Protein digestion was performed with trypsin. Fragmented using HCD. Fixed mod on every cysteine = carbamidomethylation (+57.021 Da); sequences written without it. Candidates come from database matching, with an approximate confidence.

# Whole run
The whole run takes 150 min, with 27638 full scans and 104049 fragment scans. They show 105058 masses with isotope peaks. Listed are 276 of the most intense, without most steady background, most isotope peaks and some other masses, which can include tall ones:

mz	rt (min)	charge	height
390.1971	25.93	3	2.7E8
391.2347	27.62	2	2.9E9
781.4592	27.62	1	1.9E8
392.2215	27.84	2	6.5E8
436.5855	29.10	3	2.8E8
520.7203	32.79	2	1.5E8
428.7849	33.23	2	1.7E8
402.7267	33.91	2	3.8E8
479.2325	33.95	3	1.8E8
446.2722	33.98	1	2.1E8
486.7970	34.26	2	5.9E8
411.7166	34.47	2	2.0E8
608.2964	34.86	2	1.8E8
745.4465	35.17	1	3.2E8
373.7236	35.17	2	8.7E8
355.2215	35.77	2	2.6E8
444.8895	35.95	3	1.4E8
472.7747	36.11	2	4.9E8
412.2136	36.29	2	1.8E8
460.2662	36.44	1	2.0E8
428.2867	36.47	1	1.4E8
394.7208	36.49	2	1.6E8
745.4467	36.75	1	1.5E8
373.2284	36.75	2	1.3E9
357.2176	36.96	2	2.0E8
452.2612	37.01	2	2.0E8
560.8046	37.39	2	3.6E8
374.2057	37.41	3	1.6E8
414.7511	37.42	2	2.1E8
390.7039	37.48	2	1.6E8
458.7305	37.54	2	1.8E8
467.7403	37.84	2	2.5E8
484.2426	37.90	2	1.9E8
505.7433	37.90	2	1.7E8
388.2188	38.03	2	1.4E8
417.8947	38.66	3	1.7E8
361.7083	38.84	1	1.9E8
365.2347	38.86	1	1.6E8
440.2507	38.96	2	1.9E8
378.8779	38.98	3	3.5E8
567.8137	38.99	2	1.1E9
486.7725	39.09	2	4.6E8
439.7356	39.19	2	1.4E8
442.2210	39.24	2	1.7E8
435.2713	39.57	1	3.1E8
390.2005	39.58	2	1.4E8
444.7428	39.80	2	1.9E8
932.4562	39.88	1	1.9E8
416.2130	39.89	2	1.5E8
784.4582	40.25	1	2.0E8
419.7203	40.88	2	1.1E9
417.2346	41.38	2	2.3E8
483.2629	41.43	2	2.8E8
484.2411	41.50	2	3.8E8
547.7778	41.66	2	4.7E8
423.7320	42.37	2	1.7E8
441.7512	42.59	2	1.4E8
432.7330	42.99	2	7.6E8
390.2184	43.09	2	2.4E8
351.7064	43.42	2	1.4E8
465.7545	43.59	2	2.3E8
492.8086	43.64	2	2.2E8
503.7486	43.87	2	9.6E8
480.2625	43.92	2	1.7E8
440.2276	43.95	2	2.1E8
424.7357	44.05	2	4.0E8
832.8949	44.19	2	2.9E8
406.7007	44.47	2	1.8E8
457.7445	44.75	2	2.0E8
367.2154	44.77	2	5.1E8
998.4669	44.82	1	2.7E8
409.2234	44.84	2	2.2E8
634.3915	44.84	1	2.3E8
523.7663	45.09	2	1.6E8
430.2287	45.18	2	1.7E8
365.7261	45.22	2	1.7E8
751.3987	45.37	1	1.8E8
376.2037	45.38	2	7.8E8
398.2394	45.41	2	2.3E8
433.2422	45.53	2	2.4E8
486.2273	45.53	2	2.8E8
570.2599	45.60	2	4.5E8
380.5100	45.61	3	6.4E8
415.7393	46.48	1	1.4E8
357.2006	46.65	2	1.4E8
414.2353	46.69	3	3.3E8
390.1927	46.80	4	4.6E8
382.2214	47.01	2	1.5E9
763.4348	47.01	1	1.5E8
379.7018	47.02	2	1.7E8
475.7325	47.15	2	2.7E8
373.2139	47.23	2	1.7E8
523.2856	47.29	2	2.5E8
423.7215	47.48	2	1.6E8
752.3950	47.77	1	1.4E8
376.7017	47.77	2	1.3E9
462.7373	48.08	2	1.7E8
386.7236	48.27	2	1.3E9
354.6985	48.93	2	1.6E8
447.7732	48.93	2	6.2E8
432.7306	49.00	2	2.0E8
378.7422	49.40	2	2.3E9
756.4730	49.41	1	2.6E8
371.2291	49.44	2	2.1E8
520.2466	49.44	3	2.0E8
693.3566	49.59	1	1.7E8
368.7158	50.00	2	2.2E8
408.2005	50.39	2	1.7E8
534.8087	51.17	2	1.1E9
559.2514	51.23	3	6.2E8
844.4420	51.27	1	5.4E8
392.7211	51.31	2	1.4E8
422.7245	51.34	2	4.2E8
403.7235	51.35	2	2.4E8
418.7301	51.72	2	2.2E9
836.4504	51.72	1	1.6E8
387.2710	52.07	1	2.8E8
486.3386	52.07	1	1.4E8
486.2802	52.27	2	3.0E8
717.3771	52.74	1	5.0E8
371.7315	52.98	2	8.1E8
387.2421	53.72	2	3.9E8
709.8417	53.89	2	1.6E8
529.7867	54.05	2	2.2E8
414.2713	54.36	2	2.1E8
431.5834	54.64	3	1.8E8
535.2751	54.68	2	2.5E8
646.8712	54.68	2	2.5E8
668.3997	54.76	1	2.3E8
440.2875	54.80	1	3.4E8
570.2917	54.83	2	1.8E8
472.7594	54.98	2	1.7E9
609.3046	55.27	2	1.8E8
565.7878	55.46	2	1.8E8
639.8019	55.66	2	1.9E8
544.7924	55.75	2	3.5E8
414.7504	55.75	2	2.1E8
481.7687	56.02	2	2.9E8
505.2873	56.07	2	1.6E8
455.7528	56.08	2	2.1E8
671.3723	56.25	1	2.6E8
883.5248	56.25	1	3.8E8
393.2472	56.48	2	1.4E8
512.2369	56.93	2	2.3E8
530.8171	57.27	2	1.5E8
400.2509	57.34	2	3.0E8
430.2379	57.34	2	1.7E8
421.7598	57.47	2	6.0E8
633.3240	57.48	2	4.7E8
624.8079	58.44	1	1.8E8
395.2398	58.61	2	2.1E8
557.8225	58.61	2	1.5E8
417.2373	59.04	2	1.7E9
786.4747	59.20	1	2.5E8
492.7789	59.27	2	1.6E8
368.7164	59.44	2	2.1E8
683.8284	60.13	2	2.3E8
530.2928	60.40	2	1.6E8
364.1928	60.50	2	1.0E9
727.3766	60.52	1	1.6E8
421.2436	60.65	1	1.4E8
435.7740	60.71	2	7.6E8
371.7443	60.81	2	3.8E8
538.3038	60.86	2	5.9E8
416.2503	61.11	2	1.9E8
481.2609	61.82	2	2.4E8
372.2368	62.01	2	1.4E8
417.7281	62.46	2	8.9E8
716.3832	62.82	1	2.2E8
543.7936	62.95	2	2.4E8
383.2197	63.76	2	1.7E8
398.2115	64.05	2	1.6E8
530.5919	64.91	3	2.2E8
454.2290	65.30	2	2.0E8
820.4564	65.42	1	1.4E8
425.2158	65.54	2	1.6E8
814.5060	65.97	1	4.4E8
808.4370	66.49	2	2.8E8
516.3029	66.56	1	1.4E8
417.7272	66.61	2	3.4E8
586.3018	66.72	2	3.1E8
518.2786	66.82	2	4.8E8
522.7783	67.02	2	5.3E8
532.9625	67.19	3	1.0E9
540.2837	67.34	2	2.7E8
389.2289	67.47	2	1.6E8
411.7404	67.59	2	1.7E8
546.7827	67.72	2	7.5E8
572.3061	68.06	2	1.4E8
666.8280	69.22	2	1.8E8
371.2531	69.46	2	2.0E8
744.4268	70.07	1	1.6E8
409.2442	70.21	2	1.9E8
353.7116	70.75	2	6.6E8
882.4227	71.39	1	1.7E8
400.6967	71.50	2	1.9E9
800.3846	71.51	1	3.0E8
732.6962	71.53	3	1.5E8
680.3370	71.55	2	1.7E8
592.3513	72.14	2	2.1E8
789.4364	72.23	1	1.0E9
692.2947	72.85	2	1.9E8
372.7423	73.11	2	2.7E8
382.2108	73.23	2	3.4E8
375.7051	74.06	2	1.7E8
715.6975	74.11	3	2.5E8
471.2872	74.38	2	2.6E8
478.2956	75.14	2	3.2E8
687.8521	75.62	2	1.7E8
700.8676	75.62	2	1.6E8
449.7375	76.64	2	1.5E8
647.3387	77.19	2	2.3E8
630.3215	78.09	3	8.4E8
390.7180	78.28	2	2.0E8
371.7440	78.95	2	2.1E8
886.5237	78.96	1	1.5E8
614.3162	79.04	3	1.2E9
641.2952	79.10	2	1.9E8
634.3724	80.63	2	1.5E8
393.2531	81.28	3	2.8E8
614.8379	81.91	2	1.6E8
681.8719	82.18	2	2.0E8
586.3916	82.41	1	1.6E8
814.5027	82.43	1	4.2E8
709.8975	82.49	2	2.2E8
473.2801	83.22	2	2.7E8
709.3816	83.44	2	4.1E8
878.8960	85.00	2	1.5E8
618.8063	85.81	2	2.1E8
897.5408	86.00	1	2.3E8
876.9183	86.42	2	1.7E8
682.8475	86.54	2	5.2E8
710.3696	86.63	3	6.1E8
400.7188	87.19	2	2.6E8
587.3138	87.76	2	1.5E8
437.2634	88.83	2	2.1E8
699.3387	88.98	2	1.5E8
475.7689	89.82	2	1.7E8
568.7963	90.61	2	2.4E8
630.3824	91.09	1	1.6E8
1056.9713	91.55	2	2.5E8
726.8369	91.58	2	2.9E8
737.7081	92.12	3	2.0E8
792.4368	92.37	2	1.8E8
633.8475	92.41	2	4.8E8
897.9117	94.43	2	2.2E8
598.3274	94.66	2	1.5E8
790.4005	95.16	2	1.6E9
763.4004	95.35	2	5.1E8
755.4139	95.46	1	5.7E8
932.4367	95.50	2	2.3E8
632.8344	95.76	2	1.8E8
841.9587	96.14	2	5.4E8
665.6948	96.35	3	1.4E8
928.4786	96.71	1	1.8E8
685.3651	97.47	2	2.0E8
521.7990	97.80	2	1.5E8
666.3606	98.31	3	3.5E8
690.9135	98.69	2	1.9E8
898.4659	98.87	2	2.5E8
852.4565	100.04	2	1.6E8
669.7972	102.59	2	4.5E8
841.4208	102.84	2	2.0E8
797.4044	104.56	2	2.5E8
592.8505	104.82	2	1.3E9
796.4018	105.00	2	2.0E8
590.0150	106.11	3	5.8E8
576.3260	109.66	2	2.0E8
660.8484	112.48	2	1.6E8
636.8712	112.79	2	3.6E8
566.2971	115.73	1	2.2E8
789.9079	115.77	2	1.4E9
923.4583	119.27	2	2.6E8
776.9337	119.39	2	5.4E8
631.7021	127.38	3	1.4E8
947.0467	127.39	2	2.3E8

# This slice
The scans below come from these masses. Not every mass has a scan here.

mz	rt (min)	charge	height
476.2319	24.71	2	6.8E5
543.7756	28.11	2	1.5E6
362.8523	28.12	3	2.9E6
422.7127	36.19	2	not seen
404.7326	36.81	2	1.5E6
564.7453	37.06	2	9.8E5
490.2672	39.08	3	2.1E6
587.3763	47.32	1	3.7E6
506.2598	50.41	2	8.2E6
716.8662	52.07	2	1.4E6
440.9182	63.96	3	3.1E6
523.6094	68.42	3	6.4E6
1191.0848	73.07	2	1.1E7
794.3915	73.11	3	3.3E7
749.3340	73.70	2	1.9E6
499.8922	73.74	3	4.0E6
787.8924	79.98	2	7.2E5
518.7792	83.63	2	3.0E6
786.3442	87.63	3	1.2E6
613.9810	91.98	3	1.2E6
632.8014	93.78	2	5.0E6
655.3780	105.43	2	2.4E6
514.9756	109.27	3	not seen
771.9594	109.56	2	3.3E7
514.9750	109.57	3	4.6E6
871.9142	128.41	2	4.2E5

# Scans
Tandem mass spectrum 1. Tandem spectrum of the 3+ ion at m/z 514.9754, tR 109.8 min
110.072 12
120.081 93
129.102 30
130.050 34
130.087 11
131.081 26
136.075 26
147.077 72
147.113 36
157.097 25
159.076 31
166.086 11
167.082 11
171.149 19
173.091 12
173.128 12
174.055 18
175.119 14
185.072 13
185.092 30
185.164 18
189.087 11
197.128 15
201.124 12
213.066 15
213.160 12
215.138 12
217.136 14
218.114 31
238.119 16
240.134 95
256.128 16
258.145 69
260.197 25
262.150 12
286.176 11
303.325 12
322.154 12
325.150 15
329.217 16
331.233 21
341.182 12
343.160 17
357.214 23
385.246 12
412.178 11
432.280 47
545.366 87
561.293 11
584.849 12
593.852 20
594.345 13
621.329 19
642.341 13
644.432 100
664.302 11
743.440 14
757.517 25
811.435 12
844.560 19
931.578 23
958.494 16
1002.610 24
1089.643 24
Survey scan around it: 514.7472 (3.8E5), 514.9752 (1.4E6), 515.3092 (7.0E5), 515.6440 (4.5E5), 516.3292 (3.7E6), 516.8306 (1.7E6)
Peptide call: ASVVPSASSLVITALK [0.99]
Assigned peaks:
m/z 129.102: y1-H2O
m/z 130.087: y1-NH3
m/z 131.081: a2
m/z 147.113: y1
m/z 157.097: int PS-CO
m/z 159.076: b2
m/z 167.082: int PS-H2O
m/z 173.091: int TA
m/z 173.128: int SL-CO
m/z 185.092: int PS
m/z 185.164: int LV-CO
m/z 197.128: int VP
m/z 201.124: int SL
m/z 213.160: int LV
m/z 215.138: int IT
m/z 238.119: int PSA-H2O
m/z 240.134: b3-H2O
m/z 256.128: int PSA
m/z 258.145: b3
m/z 260.197: y2
m/z 286.176: int SVV
m/z 329.217: a4
m/z 331.233: y3
m/z 343.160: int PSAS
m/z 357.214: b4
m/z 385.246: int VITA
m/z 432.280: y4
m/z 545.366: y5
m/z 584.849: y12-H2O++
m/z 593.852: y12++
m/z 644.432: y6
m/z 757.517: y7
m/z 844.560: y8
m/z 931.578: y9
m/z 1002.610: y10
m/z 1089.643: y11

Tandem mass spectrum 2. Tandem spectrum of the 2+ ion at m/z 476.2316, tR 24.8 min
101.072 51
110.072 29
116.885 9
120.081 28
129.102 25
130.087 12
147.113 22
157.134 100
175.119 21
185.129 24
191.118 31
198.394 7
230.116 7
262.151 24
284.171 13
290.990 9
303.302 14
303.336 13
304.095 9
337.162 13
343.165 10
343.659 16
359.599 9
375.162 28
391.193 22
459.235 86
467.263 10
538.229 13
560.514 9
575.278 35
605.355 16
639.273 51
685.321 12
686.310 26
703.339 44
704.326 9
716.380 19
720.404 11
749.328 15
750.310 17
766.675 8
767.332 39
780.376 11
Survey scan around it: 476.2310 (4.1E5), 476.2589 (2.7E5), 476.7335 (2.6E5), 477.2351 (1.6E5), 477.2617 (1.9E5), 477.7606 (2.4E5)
Peptide call: ALQTM(+15.99)ESR [0.99]
Assigned peaks:
m/z 101.072: imm. Q
m/z 157.134: a2
m/z 175.119: y1
m/z 185.129: b2
m/z 262.151: y2
m/z 375.162: y6-H2O++
m/z 391.193: y3
m/z 538.229: y4
m/z 575.278: y5-CH4SO
m/z 639.273: y5
m/z 703.339: y6-CH4SO
m/z 749.328: y6-H2O
m/z 750.310: y6-NH3
m/z 767.332: y6

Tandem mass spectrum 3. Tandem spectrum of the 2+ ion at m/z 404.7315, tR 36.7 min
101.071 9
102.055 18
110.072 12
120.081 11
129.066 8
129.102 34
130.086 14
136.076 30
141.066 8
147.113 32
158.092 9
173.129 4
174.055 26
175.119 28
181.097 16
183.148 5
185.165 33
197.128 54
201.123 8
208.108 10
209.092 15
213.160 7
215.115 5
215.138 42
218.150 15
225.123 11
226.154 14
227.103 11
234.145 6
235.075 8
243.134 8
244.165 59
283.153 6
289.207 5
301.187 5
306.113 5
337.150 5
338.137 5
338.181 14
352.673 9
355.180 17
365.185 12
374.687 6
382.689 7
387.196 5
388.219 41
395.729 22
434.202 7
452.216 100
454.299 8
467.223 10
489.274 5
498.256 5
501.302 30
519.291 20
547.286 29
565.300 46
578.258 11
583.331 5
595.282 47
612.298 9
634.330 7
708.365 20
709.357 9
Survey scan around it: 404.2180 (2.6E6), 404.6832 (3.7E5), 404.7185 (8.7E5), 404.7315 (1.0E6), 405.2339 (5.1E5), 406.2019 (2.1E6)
Peptide call: QPEPLPK [0.95]
Assigned peaks:
m/z 101.071: a1
m/z 102.055: imm. E
m/z 129.102: y1-H2O
m/z 130.086: y1-NH3
m/z 147.113: y1
m/z 208.108: b2-H2O
m/z 209.092: b2-NH3
m/z 226.154: y2-H2O
m/z 244.165: y2
m/z 337.150: b3-H2O
m/z 338.137: b3-NH3
m/z 395.729: parent-H2O++
m/z 434.202: b4-H2O
m/z 452.216: b4
m/z 454.299: y4
m/z 547.286: b5-H2O
m/z 565.300: b5

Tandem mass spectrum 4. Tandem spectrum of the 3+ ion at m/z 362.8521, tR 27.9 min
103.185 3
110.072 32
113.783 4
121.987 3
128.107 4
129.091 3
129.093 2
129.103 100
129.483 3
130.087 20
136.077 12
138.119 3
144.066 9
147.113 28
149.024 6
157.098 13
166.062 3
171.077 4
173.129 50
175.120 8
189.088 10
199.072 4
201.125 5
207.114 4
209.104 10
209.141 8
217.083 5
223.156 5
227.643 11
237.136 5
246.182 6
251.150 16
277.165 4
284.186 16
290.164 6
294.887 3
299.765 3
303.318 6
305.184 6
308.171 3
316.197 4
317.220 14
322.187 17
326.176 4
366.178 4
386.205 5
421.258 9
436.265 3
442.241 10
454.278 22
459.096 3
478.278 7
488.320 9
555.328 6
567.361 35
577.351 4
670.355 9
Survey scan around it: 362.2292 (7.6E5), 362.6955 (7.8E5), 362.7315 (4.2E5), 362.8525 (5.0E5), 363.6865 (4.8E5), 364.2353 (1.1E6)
Peptide call: TVDTDIHSAK [0.99]
Assigned peaks:
m/z 110.072: imm. H
m/z 129.103: y1-H2O
m/z 130.087: y1-NH3
m/z 147.113: y1
m/z 173.129: a2
m/z 201.125: b2
m/z 305.184: y3
m/z 366.178: int DIH
m/z 386.205: y7++
m/z 442.241: y4
m/z 555.328: y5
m/z 670.355: y6

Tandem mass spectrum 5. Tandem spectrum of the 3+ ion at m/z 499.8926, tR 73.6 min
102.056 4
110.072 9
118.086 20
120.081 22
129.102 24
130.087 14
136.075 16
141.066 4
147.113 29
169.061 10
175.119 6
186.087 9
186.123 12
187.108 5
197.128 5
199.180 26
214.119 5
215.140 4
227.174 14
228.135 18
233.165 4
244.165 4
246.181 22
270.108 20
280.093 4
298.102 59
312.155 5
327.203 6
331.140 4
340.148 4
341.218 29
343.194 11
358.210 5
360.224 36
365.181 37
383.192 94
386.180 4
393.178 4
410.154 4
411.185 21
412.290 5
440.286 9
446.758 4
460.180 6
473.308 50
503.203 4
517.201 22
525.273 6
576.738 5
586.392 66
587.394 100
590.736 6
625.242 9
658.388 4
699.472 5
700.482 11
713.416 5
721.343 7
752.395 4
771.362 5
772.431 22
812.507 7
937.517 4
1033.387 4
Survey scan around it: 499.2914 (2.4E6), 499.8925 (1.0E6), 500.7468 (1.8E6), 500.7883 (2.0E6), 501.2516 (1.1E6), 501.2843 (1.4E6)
Peptide call: DVHDGHEENFSIV [0.65]; none of these [0.35]
Assigned peaks:
m/z 102.056: imm. E
m/z 110.072: imm. H
m/z 118.086: y1
m/z 120.081: imm. F
m/z 187.108: a2
m/z 331.140: b6++
m/z 460.180: b8++
m/z 517.201: b9++
m/z 590.736: b10++
m/z 625.242: b11-H2O++
m/z 1033.387: b9

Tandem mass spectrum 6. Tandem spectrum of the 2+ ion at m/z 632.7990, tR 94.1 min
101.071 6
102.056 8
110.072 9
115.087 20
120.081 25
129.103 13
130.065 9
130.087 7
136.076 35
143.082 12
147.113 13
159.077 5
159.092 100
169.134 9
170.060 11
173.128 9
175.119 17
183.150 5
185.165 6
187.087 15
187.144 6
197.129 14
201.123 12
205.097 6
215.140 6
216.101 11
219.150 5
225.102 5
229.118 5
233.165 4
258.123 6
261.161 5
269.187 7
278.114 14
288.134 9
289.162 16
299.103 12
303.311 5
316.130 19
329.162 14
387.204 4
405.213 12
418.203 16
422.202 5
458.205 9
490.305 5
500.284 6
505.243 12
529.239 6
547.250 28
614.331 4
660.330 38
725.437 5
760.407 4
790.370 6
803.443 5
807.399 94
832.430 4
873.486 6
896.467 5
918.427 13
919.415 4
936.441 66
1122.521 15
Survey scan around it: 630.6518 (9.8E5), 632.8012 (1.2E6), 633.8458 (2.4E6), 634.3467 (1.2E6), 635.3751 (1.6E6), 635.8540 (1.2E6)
Peptide call: AAWEFLEENR [0.99]
Assigned peaks:
m/z 102.056: imm. E
m/z 115.087: a2
m/z 120.081: imm. F
m/z 143.082: b2
m/z 159.092: imm. W
m/z 175.119: y1
m/z 233.165: int FL-CO
m/z 258.123: int AW
m/z 261.161: int FL
m/z 288.134: int WE-CO
m/z 289.162: y2
m/z 316.130: int WE
m/z 329.162: b3
m/z 418.203: y3
m/z 458.205: b4
m/z 529.239: y4-H2O
m/z 547.250: y4
m/z 660.330: y5
m/z 790.370: y6-NH3
m/z 807.399: y6
m/z 918.427: y7-H2O
m/z 919.415: y7-NH3
m/z 936.441: y7
m/z 1122.521: y8

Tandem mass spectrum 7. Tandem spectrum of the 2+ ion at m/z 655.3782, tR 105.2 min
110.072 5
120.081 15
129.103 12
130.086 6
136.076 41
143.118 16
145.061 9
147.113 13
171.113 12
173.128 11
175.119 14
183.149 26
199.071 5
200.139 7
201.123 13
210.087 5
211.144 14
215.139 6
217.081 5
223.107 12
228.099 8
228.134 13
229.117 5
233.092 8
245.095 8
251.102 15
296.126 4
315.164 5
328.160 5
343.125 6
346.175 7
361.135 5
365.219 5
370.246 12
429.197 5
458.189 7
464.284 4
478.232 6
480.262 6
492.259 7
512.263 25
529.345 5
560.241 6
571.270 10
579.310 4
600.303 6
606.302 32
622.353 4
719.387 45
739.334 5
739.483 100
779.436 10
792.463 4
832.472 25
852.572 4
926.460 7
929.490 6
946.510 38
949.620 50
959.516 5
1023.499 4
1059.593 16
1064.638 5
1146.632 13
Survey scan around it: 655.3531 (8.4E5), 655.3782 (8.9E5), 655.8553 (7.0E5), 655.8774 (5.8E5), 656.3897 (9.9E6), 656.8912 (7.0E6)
Peptide call: GSTDPIPILQLR [0.99]
Assigned peaks:
m/z 145.061: b2
m/z 175.119: y1
m/z 228.099: b3-H2O
m/z 343.125: b4-H2O
m/z 361.135: b4
m/z 370.246: y6++
m/z 458.189: b5
m/z 529.345: y4
m/z 571.270: b6
m/z 739.483: y6
m/z 852.572: y7
m/z 949.620: y8
m/z 1064.638: y9

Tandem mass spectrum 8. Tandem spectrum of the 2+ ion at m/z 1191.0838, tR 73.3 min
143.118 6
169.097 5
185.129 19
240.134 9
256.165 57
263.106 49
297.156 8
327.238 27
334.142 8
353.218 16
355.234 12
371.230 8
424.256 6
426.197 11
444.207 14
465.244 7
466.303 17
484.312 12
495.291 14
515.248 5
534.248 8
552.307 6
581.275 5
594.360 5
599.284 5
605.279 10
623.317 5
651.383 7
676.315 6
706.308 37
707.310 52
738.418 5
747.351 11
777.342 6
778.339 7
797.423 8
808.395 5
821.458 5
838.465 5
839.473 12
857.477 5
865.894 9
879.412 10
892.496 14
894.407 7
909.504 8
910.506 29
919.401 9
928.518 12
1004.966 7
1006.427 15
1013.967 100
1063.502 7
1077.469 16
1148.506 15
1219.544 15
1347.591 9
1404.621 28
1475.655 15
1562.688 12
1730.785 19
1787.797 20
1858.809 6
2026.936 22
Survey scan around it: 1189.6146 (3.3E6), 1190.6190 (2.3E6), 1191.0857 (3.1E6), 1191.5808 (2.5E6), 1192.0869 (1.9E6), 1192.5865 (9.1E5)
Peptide call: LAAVPAAGPASAGGAAAASGDAAAEEEK [0.99]
Assigned peaks:
m/z 169.097: int PA
m/z 185.129: b2
m/z 240.134: int PAA
m/z 256.165: b3
m/z 297.156: int PAAG
m/z 327.238: a4
m/z 355.234: b4
m/z 465.244: int PAAGPA
m/z 594.360: b7
m/z 605.279: y5
m/z 651.383: b8
m/z 676.315: y6
m/z 747.351: y7
m/z 865.894: y20++
m/z 894.407: y21++
m/z 919.401: y9
m/z 1004.966: y24-H2O++
m/z 1006.427: y10
m/z 1013.967: y24++
m/z 1063.502: y25++
m/z 1077.469: y11
m/z 1148.506: y12
m/z 1219.544: y13
m/z 1347.591: y15
m/z 1404.621: y16
m/z 1475.655: y17
m/z 1562.688: y18
m/z 1730.785: y20
m/z 1787.797: y21
m/z 2026.936: y24

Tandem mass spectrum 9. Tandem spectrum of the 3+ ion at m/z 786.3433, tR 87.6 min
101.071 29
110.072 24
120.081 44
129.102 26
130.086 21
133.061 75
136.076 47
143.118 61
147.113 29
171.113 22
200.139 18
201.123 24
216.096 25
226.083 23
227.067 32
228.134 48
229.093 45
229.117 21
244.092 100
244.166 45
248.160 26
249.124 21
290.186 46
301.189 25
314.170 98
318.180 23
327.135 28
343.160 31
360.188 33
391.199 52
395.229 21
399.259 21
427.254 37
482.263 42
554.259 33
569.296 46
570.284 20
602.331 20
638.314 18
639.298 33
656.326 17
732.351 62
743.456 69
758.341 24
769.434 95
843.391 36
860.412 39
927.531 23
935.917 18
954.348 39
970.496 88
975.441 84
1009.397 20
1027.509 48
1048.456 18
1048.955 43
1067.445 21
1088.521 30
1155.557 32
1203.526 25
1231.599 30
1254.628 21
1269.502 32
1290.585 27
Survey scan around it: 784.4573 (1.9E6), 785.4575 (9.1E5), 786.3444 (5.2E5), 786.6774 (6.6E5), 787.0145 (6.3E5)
Peptide call: DQQDAGHSDISDLDQYSSFTK [0.99]
Assigned peaks:
m/z 101.071: imm. Q
m/z 110.072: imm. H
m/z 120.081: imm. F
m/z 129.102: y1-H2O
m/z 130.086: y1-NH3
m/z 136.076: imm. Y
m/z 147.113: y1
m/z 216.096: a2
m/z 226.083: b2-H2O
m/z 227.067: b2-NH3
m/z 244.092: b2
m/z 248.160: y2
m/z 395.229: y3
m/z 482.263: y4
m/z 569.296: y5
m/z 732.351: y6
m/z 843.391: y7-NH3
m/z 860.412: y7
m/z 935.917: y17++
m/z 954.348: b9
m/z 975.441: y8
m/z 1048.456: y19-H2O++
m/z 1048.955: y19-NH3++
m/z 1067.445: b10
m/z 1088.521: y9
m/z 1269.502: b12
m/z 1290.585: y11

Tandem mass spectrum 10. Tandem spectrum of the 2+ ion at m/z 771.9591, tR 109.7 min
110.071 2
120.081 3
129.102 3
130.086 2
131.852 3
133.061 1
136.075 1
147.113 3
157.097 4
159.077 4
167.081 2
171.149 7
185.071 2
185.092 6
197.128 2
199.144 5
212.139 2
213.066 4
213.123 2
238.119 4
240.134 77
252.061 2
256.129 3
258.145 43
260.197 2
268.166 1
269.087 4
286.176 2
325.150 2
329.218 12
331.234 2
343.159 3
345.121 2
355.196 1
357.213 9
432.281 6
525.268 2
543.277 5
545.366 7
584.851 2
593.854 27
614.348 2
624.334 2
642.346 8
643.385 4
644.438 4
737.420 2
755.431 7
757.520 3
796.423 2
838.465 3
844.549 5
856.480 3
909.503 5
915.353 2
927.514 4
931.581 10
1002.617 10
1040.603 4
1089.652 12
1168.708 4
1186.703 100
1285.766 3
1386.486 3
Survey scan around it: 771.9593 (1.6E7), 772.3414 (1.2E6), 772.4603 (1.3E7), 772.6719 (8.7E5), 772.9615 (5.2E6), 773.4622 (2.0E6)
Same neutral mass as scan 1, at another charge and at about the same time. Recurring here: that scan's y5, y6, y7, y8, y9, y10, y11 and y12++.
Peptide call: ASVVPSASSLVITALK [0.99]
Assigned peaks:
m/z 129.102: y1-H2O
m/z 130.086: y1-NH3
m/z 147.113: y1
m/z 157.097: int PS-CO
m/z 159.077: b2
m/z 167.081: int PS-H2O
m/z 171.149: int VV-CO
m/z 185.092: int PS
m/z 197.128: int VP
m/z 199.144: int VV
m/z 238.119: int PSA-H2O
m/z 240.134: b3-H2O
m/z 256.129: int PSA
m/z 258.145: b3
m/z 260.197: y2
m/z 268.166: int SVV-H2O
m/z 286.176: int SVV
m/z 329.218: a4
m/z 331.234: y3
m/z 343.159: int PSAS
m/z 355.196: int VPSA
m/z 357.213: b4
m/z 432.281: y4
m/z 543.277: int PSASSL
m/z 545.366: y5
m/z 584.851: y12-H2O++
m/z 593.854: y12++
m/z 643.385: y13++
m/z 644.438: y6
m/z 757.520: y7
m/z 844.549: y8
m/z 931.581: y9
m/z 1002.617: y10
m/z 1089.652: y11
m/z 1186.703: y12
m/z 1285.766: y13

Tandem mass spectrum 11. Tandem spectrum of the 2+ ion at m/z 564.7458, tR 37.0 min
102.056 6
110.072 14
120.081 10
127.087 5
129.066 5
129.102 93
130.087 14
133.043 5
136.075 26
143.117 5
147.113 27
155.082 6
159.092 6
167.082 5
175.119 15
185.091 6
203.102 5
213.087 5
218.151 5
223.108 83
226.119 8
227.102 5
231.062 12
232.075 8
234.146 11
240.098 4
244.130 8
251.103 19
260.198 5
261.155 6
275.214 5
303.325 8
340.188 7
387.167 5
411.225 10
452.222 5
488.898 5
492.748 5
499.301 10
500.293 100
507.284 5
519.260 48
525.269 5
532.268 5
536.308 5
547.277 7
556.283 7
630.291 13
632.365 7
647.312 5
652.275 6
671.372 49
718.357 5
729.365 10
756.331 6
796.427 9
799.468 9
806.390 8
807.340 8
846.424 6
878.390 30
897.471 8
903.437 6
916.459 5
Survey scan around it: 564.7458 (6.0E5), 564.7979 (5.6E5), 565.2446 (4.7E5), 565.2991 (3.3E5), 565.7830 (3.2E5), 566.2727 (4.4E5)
Peptide call: SYACQPGMSK [0.99]
Assigned peaks:
m/z 129.102: y1-H2O
m/z 130.087: y1-NH3
m/z 133.043: imm. C(cam)
m/z 136.075: imm. Y
m/z 147.113: y1
m/z 223.108: a2
m/z 234.146: y2
m/z 251.103: b2
m/z 519.260: y5
m/z 630.291: y6-NH3
m/z 647.312: y6
m/z 807.340: y7
m/z 878.390: y8

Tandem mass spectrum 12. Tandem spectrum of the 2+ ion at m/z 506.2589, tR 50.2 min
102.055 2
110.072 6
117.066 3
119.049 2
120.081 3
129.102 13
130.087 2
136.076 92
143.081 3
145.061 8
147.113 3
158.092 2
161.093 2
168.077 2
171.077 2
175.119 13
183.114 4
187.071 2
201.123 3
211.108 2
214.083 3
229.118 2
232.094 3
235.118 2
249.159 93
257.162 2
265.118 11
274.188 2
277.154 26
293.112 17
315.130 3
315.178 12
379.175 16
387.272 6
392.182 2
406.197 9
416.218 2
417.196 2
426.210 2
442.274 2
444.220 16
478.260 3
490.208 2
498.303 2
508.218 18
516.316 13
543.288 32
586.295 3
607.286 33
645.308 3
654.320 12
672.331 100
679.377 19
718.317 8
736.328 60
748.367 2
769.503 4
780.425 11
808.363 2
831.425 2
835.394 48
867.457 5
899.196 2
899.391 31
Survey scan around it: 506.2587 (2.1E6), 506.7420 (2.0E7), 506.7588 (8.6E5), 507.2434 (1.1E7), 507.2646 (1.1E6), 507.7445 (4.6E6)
Peptide call: SGSTYEIVR [0.99]
Assigned peaks:
m/z 102.055: imm. E
m/z 117.066: a2
m/z 136.076: imm. Y
m/z 145.061: b2
m/z 158.092: y1-NH3
m/z 175.119: y1
m/z 214.083: b3-H2O
m/z 232.094: b3
m/z 257.162: y2-NH3
m/z 274.188: y2
m/z 315.130: b4-H2O
m/z 387.272: y3
m/z 406.197: int YEI
m/z 498.303: y4-H2O
m/z 516.316: y4
m/z 679.377: y5
m/z 780.425: y6
m/z 867.457: y7

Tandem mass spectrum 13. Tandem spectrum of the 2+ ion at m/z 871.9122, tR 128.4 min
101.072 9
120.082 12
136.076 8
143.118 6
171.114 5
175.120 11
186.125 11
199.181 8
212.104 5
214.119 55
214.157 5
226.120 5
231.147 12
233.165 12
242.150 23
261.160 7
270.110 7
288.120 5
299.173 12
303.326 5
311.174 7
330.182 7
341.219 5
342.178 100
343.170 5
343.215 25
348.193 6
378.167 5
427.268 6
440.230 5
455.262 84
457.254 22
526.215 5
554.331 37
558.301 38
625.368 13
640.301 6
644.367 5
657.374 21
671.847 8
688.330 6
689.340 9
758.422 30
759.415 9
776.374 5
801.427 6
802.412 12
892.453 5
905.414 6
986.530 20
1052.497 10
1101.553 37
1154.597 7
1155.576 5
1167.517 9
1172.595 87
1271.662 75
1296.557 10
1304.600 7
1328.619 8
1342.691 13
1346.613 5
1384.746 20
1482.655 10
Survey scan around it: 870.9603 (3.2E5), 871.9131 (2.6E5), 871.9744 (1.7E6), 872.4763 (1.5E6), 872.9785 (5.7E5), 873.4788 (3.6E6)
Peptide call: LFSVEDFEEELETR [0.90]
Assigned peaks:
m/z 120.082: imm. F
m/z 175.120: y1
m/z 233.165: a2
m/z 261.160: b2
m/z 330.182: b3-H2O
m/z 348.193: b3
m/z 558.301: b5-H2O
m/z 776.374: y6
m/z 905.414: y7
m/z 1052.497: y8
m/z 1167.517: y9
m/z 1296.557: y10
m/z 1482.655: y12

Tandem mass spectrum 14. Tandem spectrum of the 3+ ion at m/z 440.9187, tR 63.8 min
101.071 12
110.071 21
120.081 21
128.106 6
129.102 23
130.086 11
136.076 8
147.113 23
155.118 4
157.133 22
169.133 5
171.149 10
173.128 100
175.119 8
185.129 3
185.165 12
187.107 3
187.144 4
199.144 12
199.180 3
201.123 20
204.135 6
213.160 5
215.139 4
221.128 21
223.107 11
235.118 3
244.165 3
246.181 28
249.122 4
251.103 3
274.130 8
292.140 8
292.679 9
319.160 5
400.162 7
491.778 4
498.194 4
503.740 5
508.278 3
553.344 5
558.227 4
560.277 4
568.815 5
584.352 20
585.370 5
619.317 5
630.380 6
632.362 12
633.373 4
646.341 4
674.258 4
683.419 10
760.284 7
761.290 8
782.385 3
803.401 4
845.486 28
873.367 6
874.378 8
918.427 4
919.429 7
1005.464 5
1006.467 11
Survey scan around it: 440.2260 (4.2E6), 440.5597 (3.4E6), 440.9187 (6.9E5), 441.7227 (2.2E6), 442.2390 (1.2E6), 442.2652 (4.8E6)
Peptide call: AIGPHPYPTLVR [0.70]; none of these [0.30]
Assigned peaks:
m/z 110.071: imm. H
m/z 136.076: imm. Y
m/z 157.133: a2
m/z 175.119: y1
m/z 185.129: b2
m/z 491.778: y8++
m/z 568.815: y10++
m/z 585.370: y5
m/z 845.486: y7

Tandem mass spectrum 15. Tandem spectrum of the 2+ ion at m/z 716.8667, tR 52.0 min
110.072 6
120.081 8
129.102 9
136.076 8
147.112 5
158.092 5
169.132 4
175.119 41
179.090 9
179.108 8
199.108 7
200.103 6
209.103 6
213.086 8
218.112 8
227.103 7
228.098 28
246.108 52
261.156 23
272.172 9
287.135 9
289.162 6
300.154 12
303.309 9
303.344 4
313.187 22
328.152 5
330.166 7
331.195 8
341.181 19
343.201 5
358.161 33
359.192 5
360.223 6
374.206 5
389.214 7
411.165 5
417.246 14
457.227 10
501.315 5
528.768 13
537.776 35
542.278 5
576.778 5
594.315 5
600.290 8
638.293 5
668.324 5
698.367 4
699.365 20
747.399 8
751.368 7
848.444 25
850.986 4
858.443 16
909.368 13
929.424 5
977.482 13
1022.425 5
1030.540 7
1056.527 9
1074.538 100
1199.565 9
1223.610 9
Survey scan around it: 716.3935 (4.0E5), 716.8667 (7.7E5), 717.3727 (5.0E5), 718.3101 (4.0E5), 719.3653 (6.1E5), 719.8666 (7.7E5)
Peptide call: SGTLPETGTSINQK [0.98]
Assigned peaks:
m/z 129.102: y1-H2O
m/z 147.112: y1
m/z 199.108: int PE-CO
m/z 218.112: a3
m/z 227.103: int PE
m/z 228.098: b3-H2O
m/z 246.108: b3
m/z 328.152: int PET
m/z 331.195: a4
m/z 341.181: b4-H2O
m/z 359.192: b4
m/z 374.206: y7++
m/z 389.214: y3
m/z 528.768: y10-H2O++
m/z 537.776: y10++
m/z 594.315: y11++
m/z 668.324: b7-H2O
m/z 747.399: y7
m/z 848.444: y8
m/z 977.482: y9
m/z 1056.527: y10-H2O
m/z 1074.538: y10

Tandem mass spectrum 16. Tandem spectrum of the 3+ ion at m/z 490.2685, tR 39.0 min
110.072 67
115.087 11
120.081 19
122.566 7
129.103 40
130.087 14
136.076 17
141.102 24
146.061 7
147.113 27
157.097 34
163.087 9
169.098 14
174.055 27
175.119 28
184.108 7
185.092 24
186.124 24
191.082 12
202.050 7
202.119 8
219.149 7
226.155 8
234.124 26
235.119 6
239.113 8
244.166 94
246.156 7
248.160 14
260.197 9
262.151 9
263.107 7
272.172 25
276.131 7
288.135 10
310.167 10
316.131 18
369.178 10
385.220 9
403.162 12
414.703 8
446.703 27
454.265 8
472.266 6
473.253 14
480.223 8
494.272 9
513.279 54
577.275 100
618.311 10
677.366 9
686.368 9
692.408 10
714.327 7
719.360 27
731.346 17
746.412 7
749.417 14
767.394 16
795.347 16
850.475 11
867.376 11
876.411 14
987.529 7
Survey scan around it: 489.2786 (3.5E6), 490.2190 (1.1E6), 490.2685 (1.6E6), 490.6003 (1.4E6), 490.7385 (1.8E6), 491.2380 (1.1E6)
Peptide call: PAEALHTGPPIHTK [0.99]
Assigned peaks:
m/z 110.072: imm. H
m/z 129.103: y1-H2O
m/z 130.087: y1-NH3
m/z 141.102: a2
m/z 147.113: y1
m/z 169.098: b2
m/z 184.108: y3-H2O++
m/z 248.160: y2
m/z 310.167: b6++
m/z 369.178: b4
m/z 385.220: y3
m/z 494.272: y9++
m/z 677.366: y13-H2O++
m/z 686.368: y13++
m/z 692.408: y6
m/z 749.417: y7
m/z 850.475: y8
m/z 987.529: y9

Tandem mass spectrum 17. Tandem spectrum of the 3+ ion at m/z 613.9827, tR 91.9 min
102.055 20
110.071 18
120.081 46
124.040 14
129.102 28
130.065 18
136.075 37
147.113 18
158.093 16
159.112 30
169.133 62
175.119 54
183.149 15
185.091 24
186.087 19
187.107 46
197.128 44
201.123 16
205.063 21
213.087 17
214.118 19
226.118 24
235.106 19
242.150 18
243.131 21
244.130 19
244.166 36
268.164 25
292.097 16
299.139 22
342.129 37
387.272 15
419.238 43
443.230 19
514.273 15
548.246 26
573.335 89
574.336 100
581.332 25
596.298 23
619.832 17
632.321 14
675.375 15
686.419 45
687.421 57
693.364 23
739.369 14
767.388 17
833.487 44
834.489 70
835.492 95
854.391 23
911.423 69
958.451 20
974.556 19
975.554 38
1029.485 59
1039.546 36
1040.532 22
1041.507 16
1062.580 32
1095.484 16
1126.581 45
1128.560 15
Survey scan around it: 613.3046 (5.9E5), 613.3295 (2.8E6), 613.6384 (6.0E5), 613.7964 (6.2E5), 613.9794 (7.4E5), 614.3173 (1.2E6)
Peptide call: DPELFGLAANHTLASQR [0.90]
Assigned peaks:
m/z 102.055: imm. E
m/z 110.071: imm. H
m/z 120.081: imm. F
m/z 158.093: y1-NH3
m/z 175.119: y1
m/z 185.091: a2
m/z 213.087: b2
m/z 342.129: b3
m/z 619.832: y12++
m/z 675.375: y6
m/z 693.364: y13++

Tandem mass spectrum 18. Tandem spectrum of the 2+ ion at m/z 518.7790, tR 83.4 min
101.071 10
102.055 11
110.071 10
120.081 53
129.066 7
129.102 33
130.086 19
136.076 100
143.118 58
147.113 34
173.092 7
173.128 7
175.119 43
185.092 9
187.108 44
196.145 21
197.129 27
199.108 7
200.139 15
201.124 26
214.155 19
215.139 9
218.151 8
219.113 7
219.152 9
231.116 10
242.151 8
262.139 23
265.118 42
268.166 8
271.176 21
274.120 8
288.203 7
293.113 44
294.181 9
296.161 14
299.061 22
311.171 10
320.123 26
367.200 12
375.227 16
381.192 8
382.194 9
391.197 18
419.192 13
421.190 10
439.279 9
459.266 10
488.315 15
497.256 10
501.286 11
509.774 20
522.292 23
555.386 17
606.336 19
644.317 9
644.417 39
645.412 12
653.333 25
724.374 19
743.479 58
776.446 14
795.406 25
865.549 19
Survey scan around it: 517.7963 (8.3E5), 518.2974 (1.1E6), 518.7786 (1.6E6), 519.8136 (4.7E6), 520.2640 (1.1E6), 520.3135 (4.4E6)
Peptide call: QLAAMFIDK [0.99]
Assigned peaks:
m/z 101.071: a1
m/z 120.081: imm. F
m/z 129.102: y1-H2O
m/z 130.086: y1-NH3
m/z 147.113: y1
m/z 214.155: a2
m/z 242.151: b2
m/z 262.139: y2
m/z 274.120: int AAM
m/z 296.161: b3-NH3
m/z 367.200: b4-NH3
m/z 375.227: y3
m/z 421.190: int AAMF
m/z 497.256: b5-H2O
m/z 509.774: parent-H2O++
m/z 522.292: y4
m/z 644.317: b6-H2O
m/z 653.333: y5
m/z 724.374: y6
m/z 795.406: y7

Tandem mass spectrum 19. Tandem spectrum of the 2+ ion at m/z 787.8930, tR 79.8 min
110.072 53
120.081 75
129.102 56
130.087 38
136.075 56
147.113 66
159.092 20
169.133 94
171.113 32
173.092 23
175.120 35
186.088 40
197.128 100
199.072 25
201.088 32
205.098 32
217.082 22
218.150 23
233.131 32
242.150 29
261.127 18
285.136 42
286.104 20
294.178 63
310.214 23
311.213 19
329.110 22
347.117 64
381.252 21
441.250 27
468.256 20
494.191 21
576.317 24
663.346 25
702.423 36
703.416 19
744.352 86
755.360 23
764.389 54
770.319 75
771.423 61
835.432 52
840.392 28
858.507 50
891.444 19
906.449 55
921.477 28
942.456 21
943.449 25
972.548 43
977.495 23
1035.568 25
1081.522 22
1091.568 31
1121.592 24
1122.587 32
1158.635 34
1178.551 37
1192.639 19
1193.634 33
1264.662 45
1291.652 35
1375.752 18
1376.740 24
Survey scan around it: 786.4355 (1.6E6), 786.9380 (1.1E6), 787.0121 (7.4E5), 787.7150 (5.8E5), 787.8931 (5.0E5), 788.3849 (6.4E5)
Peptide call: AESEWNGVNVQTLK [0.90]
Assigned peaks:
m/z 129.102: y1-H2O
m/z 130.087: y1-NH3
m/z 147.113: y1
m/z 159.092: imm. W
m/z 173.092: a2
m/z 201.088: b2
m/z 702.423: y6
m/z 858.507: y8
m/z 972.548: y9
m/z 1158.635: y10

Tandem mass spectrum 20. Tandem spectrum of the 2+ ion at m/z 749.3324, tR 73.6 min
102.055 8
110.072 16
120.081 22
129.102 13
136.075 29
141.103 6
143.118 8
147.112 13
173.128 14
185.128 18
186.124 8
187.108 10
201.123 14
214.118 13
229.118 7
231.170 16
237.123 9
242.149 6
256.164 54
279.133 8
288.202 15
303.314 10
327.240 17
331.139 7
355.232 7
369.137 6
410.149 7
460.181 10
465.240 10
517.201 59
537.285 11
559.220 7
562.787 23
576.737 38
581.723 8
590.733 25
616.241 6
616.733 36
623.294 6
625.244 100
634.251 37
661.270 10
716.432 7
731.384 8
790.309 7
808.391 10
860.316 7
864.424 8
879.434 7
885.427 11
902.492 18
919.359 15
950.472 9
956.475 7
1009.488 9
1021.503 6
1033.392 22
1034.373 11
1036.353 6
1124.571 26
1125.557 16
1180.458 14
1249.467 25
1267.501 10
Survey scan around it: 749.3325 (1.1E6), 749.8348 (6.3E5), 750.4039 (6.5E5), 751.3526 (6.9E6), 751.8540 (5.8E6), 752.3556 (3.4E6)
Peptide call: DVHDGHEENFSIV [0.99]
Assigned peaks:
m/z 102.055: imm. E
m/z 110.072: imm. H
m/z 120.081: imm. F
m/z 173.128: int SI-CO
m/z 187.108: a2
m/z 201.123: int SI
m/z 231.170: y2
m/z 331.139: b6++
m/z 460.181: b8++
m/z 517.201: b9++
m/z 581.723: b10-H2O++
m/z 590.733: b10++
m/z 625.244: b11-H2O++
m/z 634.251: b11++
m/z 661.270: b6
m/z 790.309: b7
m/z 919.359: b8
m/z 1033.392: b9
m/z 1180.458: b10
m/z 1249.467: b11-H2O
m/z 1267.501: b11

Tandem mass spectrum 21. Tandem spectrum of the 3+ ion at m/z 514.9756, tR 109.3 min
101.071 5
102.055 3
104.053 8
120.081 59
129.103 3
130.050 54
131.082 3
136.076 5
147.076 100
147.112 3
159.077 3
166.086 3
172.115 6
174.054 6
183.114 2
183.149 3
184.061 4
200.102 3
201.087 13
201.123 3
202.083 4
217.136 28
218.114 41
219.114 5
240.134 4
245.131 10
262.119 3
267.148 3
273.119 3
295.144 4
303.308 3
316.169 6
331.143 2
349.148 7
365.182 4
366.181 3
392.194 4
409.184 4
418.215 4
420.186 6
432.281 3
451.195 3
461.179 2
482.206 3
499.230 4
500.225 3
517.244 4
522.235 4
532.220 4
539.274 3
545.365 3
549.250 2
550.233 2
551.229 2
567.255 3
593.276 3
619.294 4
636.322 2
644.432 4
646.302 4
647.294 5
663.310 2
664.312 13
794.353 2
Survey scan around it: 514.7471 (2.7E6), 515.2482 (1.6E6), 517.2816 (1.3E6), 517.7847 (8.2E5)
The same precursor as scan 1. Shared peaks include that scan's b2, y1, y4, y5 and y6.
Peptide call: ASVVPSASSLVITALK [0.65]; none of these [0.35]
Assigned peaks:
m/z 129.103: y1-H2O
m/z 131.082: a2
m/z 147.112: y1
m/z 159.077: b2
m/z 240.134: b3-H2O
m/z 432.281: y4
m/z 545.365: y5
m/z 644.432: y6

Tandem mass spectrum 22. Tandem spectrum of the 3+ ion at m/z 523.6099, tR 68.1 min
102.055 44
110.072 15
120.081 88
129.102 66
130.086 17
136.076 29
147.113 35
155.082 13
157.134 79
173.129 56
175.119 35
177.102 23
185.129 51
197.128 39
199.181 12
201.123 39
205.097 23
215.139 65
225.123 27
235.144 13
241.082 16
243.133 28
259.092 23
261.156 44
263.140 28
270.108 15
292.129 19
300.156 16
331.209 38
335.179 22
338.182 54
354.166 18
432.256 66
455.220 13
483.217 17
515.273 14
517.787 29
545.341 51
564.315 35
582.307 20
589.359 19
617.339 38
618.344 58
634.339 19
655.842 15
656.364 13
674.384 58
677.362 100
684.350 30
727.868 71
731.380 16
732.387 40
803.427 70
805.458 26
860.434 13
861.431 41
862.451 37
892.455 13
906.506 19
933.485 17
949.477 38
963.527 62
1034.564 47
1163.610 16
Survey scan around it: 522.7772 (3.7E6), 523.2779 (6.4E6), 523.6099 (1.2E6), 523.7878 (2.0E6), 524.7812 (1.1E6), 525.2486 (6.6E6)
Peptide call: no confident match

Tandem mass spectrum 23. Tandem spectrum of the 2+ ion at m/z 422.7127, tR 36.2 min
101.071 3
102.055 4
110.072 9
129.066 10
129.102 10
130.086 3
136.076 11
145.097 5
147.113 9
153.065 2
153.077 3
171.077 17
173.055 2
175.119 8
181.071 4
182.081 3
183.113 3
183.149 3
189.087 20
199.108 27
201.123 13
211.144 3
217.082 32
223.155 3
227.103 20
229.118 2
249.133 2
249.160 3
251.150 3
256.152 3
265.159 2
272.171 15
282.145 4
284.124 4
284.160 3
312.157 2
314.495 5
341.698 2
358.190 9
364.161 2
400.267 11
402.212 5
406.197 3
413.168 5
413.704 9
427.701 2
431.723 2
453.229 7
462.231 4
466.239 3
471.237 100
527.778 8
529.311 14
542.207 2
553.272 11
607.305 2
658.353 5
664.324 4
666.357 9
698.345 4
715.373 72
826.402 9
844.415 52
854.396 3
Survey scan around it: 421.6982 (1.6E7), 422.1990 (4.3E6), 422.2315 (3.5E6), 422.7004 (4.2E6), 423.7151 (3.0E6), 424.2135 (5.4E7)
Peptide call: EGEEKPR [0.99]
Assigned peaks:
m/z 102.055: a1
m/z 175.119: y1
m/z 256.152: y4-H2O++
m/z 265.159: y4++
m/z 272.171: y2
m/z 358.190: y6++
m/z 400.267: y3
m/z 413.704: parent-H2O++
m/z 529.311: y4
m/z 658.353: y5
m/z 698.345: y6-NH3
m/z 715.373: y6
m/z 844.415: parent

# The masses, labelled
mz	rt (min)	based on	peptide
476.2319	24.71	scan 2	ALQTM(+15.99)ESR
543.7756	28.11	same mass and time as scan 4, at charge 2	TVDTDIHSAK
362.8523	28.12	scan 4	TVDTDIHSAK
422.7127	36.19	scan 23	EGEEKPR
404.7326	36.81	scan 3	QPEPLPK
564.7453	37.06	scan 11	SYACQPGMSK
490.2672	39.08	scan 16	PAEALHTGPPIHTK
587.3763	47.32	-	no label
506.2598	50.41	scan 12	SGSTYEIVR
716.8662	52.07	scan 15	SGTLPETGTSINQK
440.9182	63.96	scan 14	AIGPHPYPTLVR (uncertain)
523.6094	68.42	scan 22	no label
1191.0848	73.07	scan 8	LAAVPAAGPASAGGAAAASGDAAAEEEK
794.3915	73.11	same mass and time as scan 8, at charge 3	LAAVPAAGPASAGGAAAASGDAAAEEEK
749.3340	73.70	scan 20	DVHDGHEENFSIV
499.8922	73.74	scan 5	DVHDGHEENFSIV (uncertain)
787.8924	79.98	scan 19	AESEWNGVNVQTLK
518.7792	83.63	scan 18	QLAAMFIDK
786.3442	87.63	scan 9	DQQDAGHSDISDLDQYSSFTK
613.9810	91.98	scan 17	DPELFGLAANHTLASQR
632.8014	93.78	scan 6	AAWEFLEENR
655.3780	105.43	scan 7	GSTDPIPILQLR
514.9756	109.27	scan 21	ASVVPSASSLVITALK (uncertain)
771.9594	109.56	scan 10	ASVVPSASSLVITALK
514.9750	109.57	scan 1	ASVVPSASSLVITALK
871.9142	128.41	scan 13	LFSVEDFEEELETR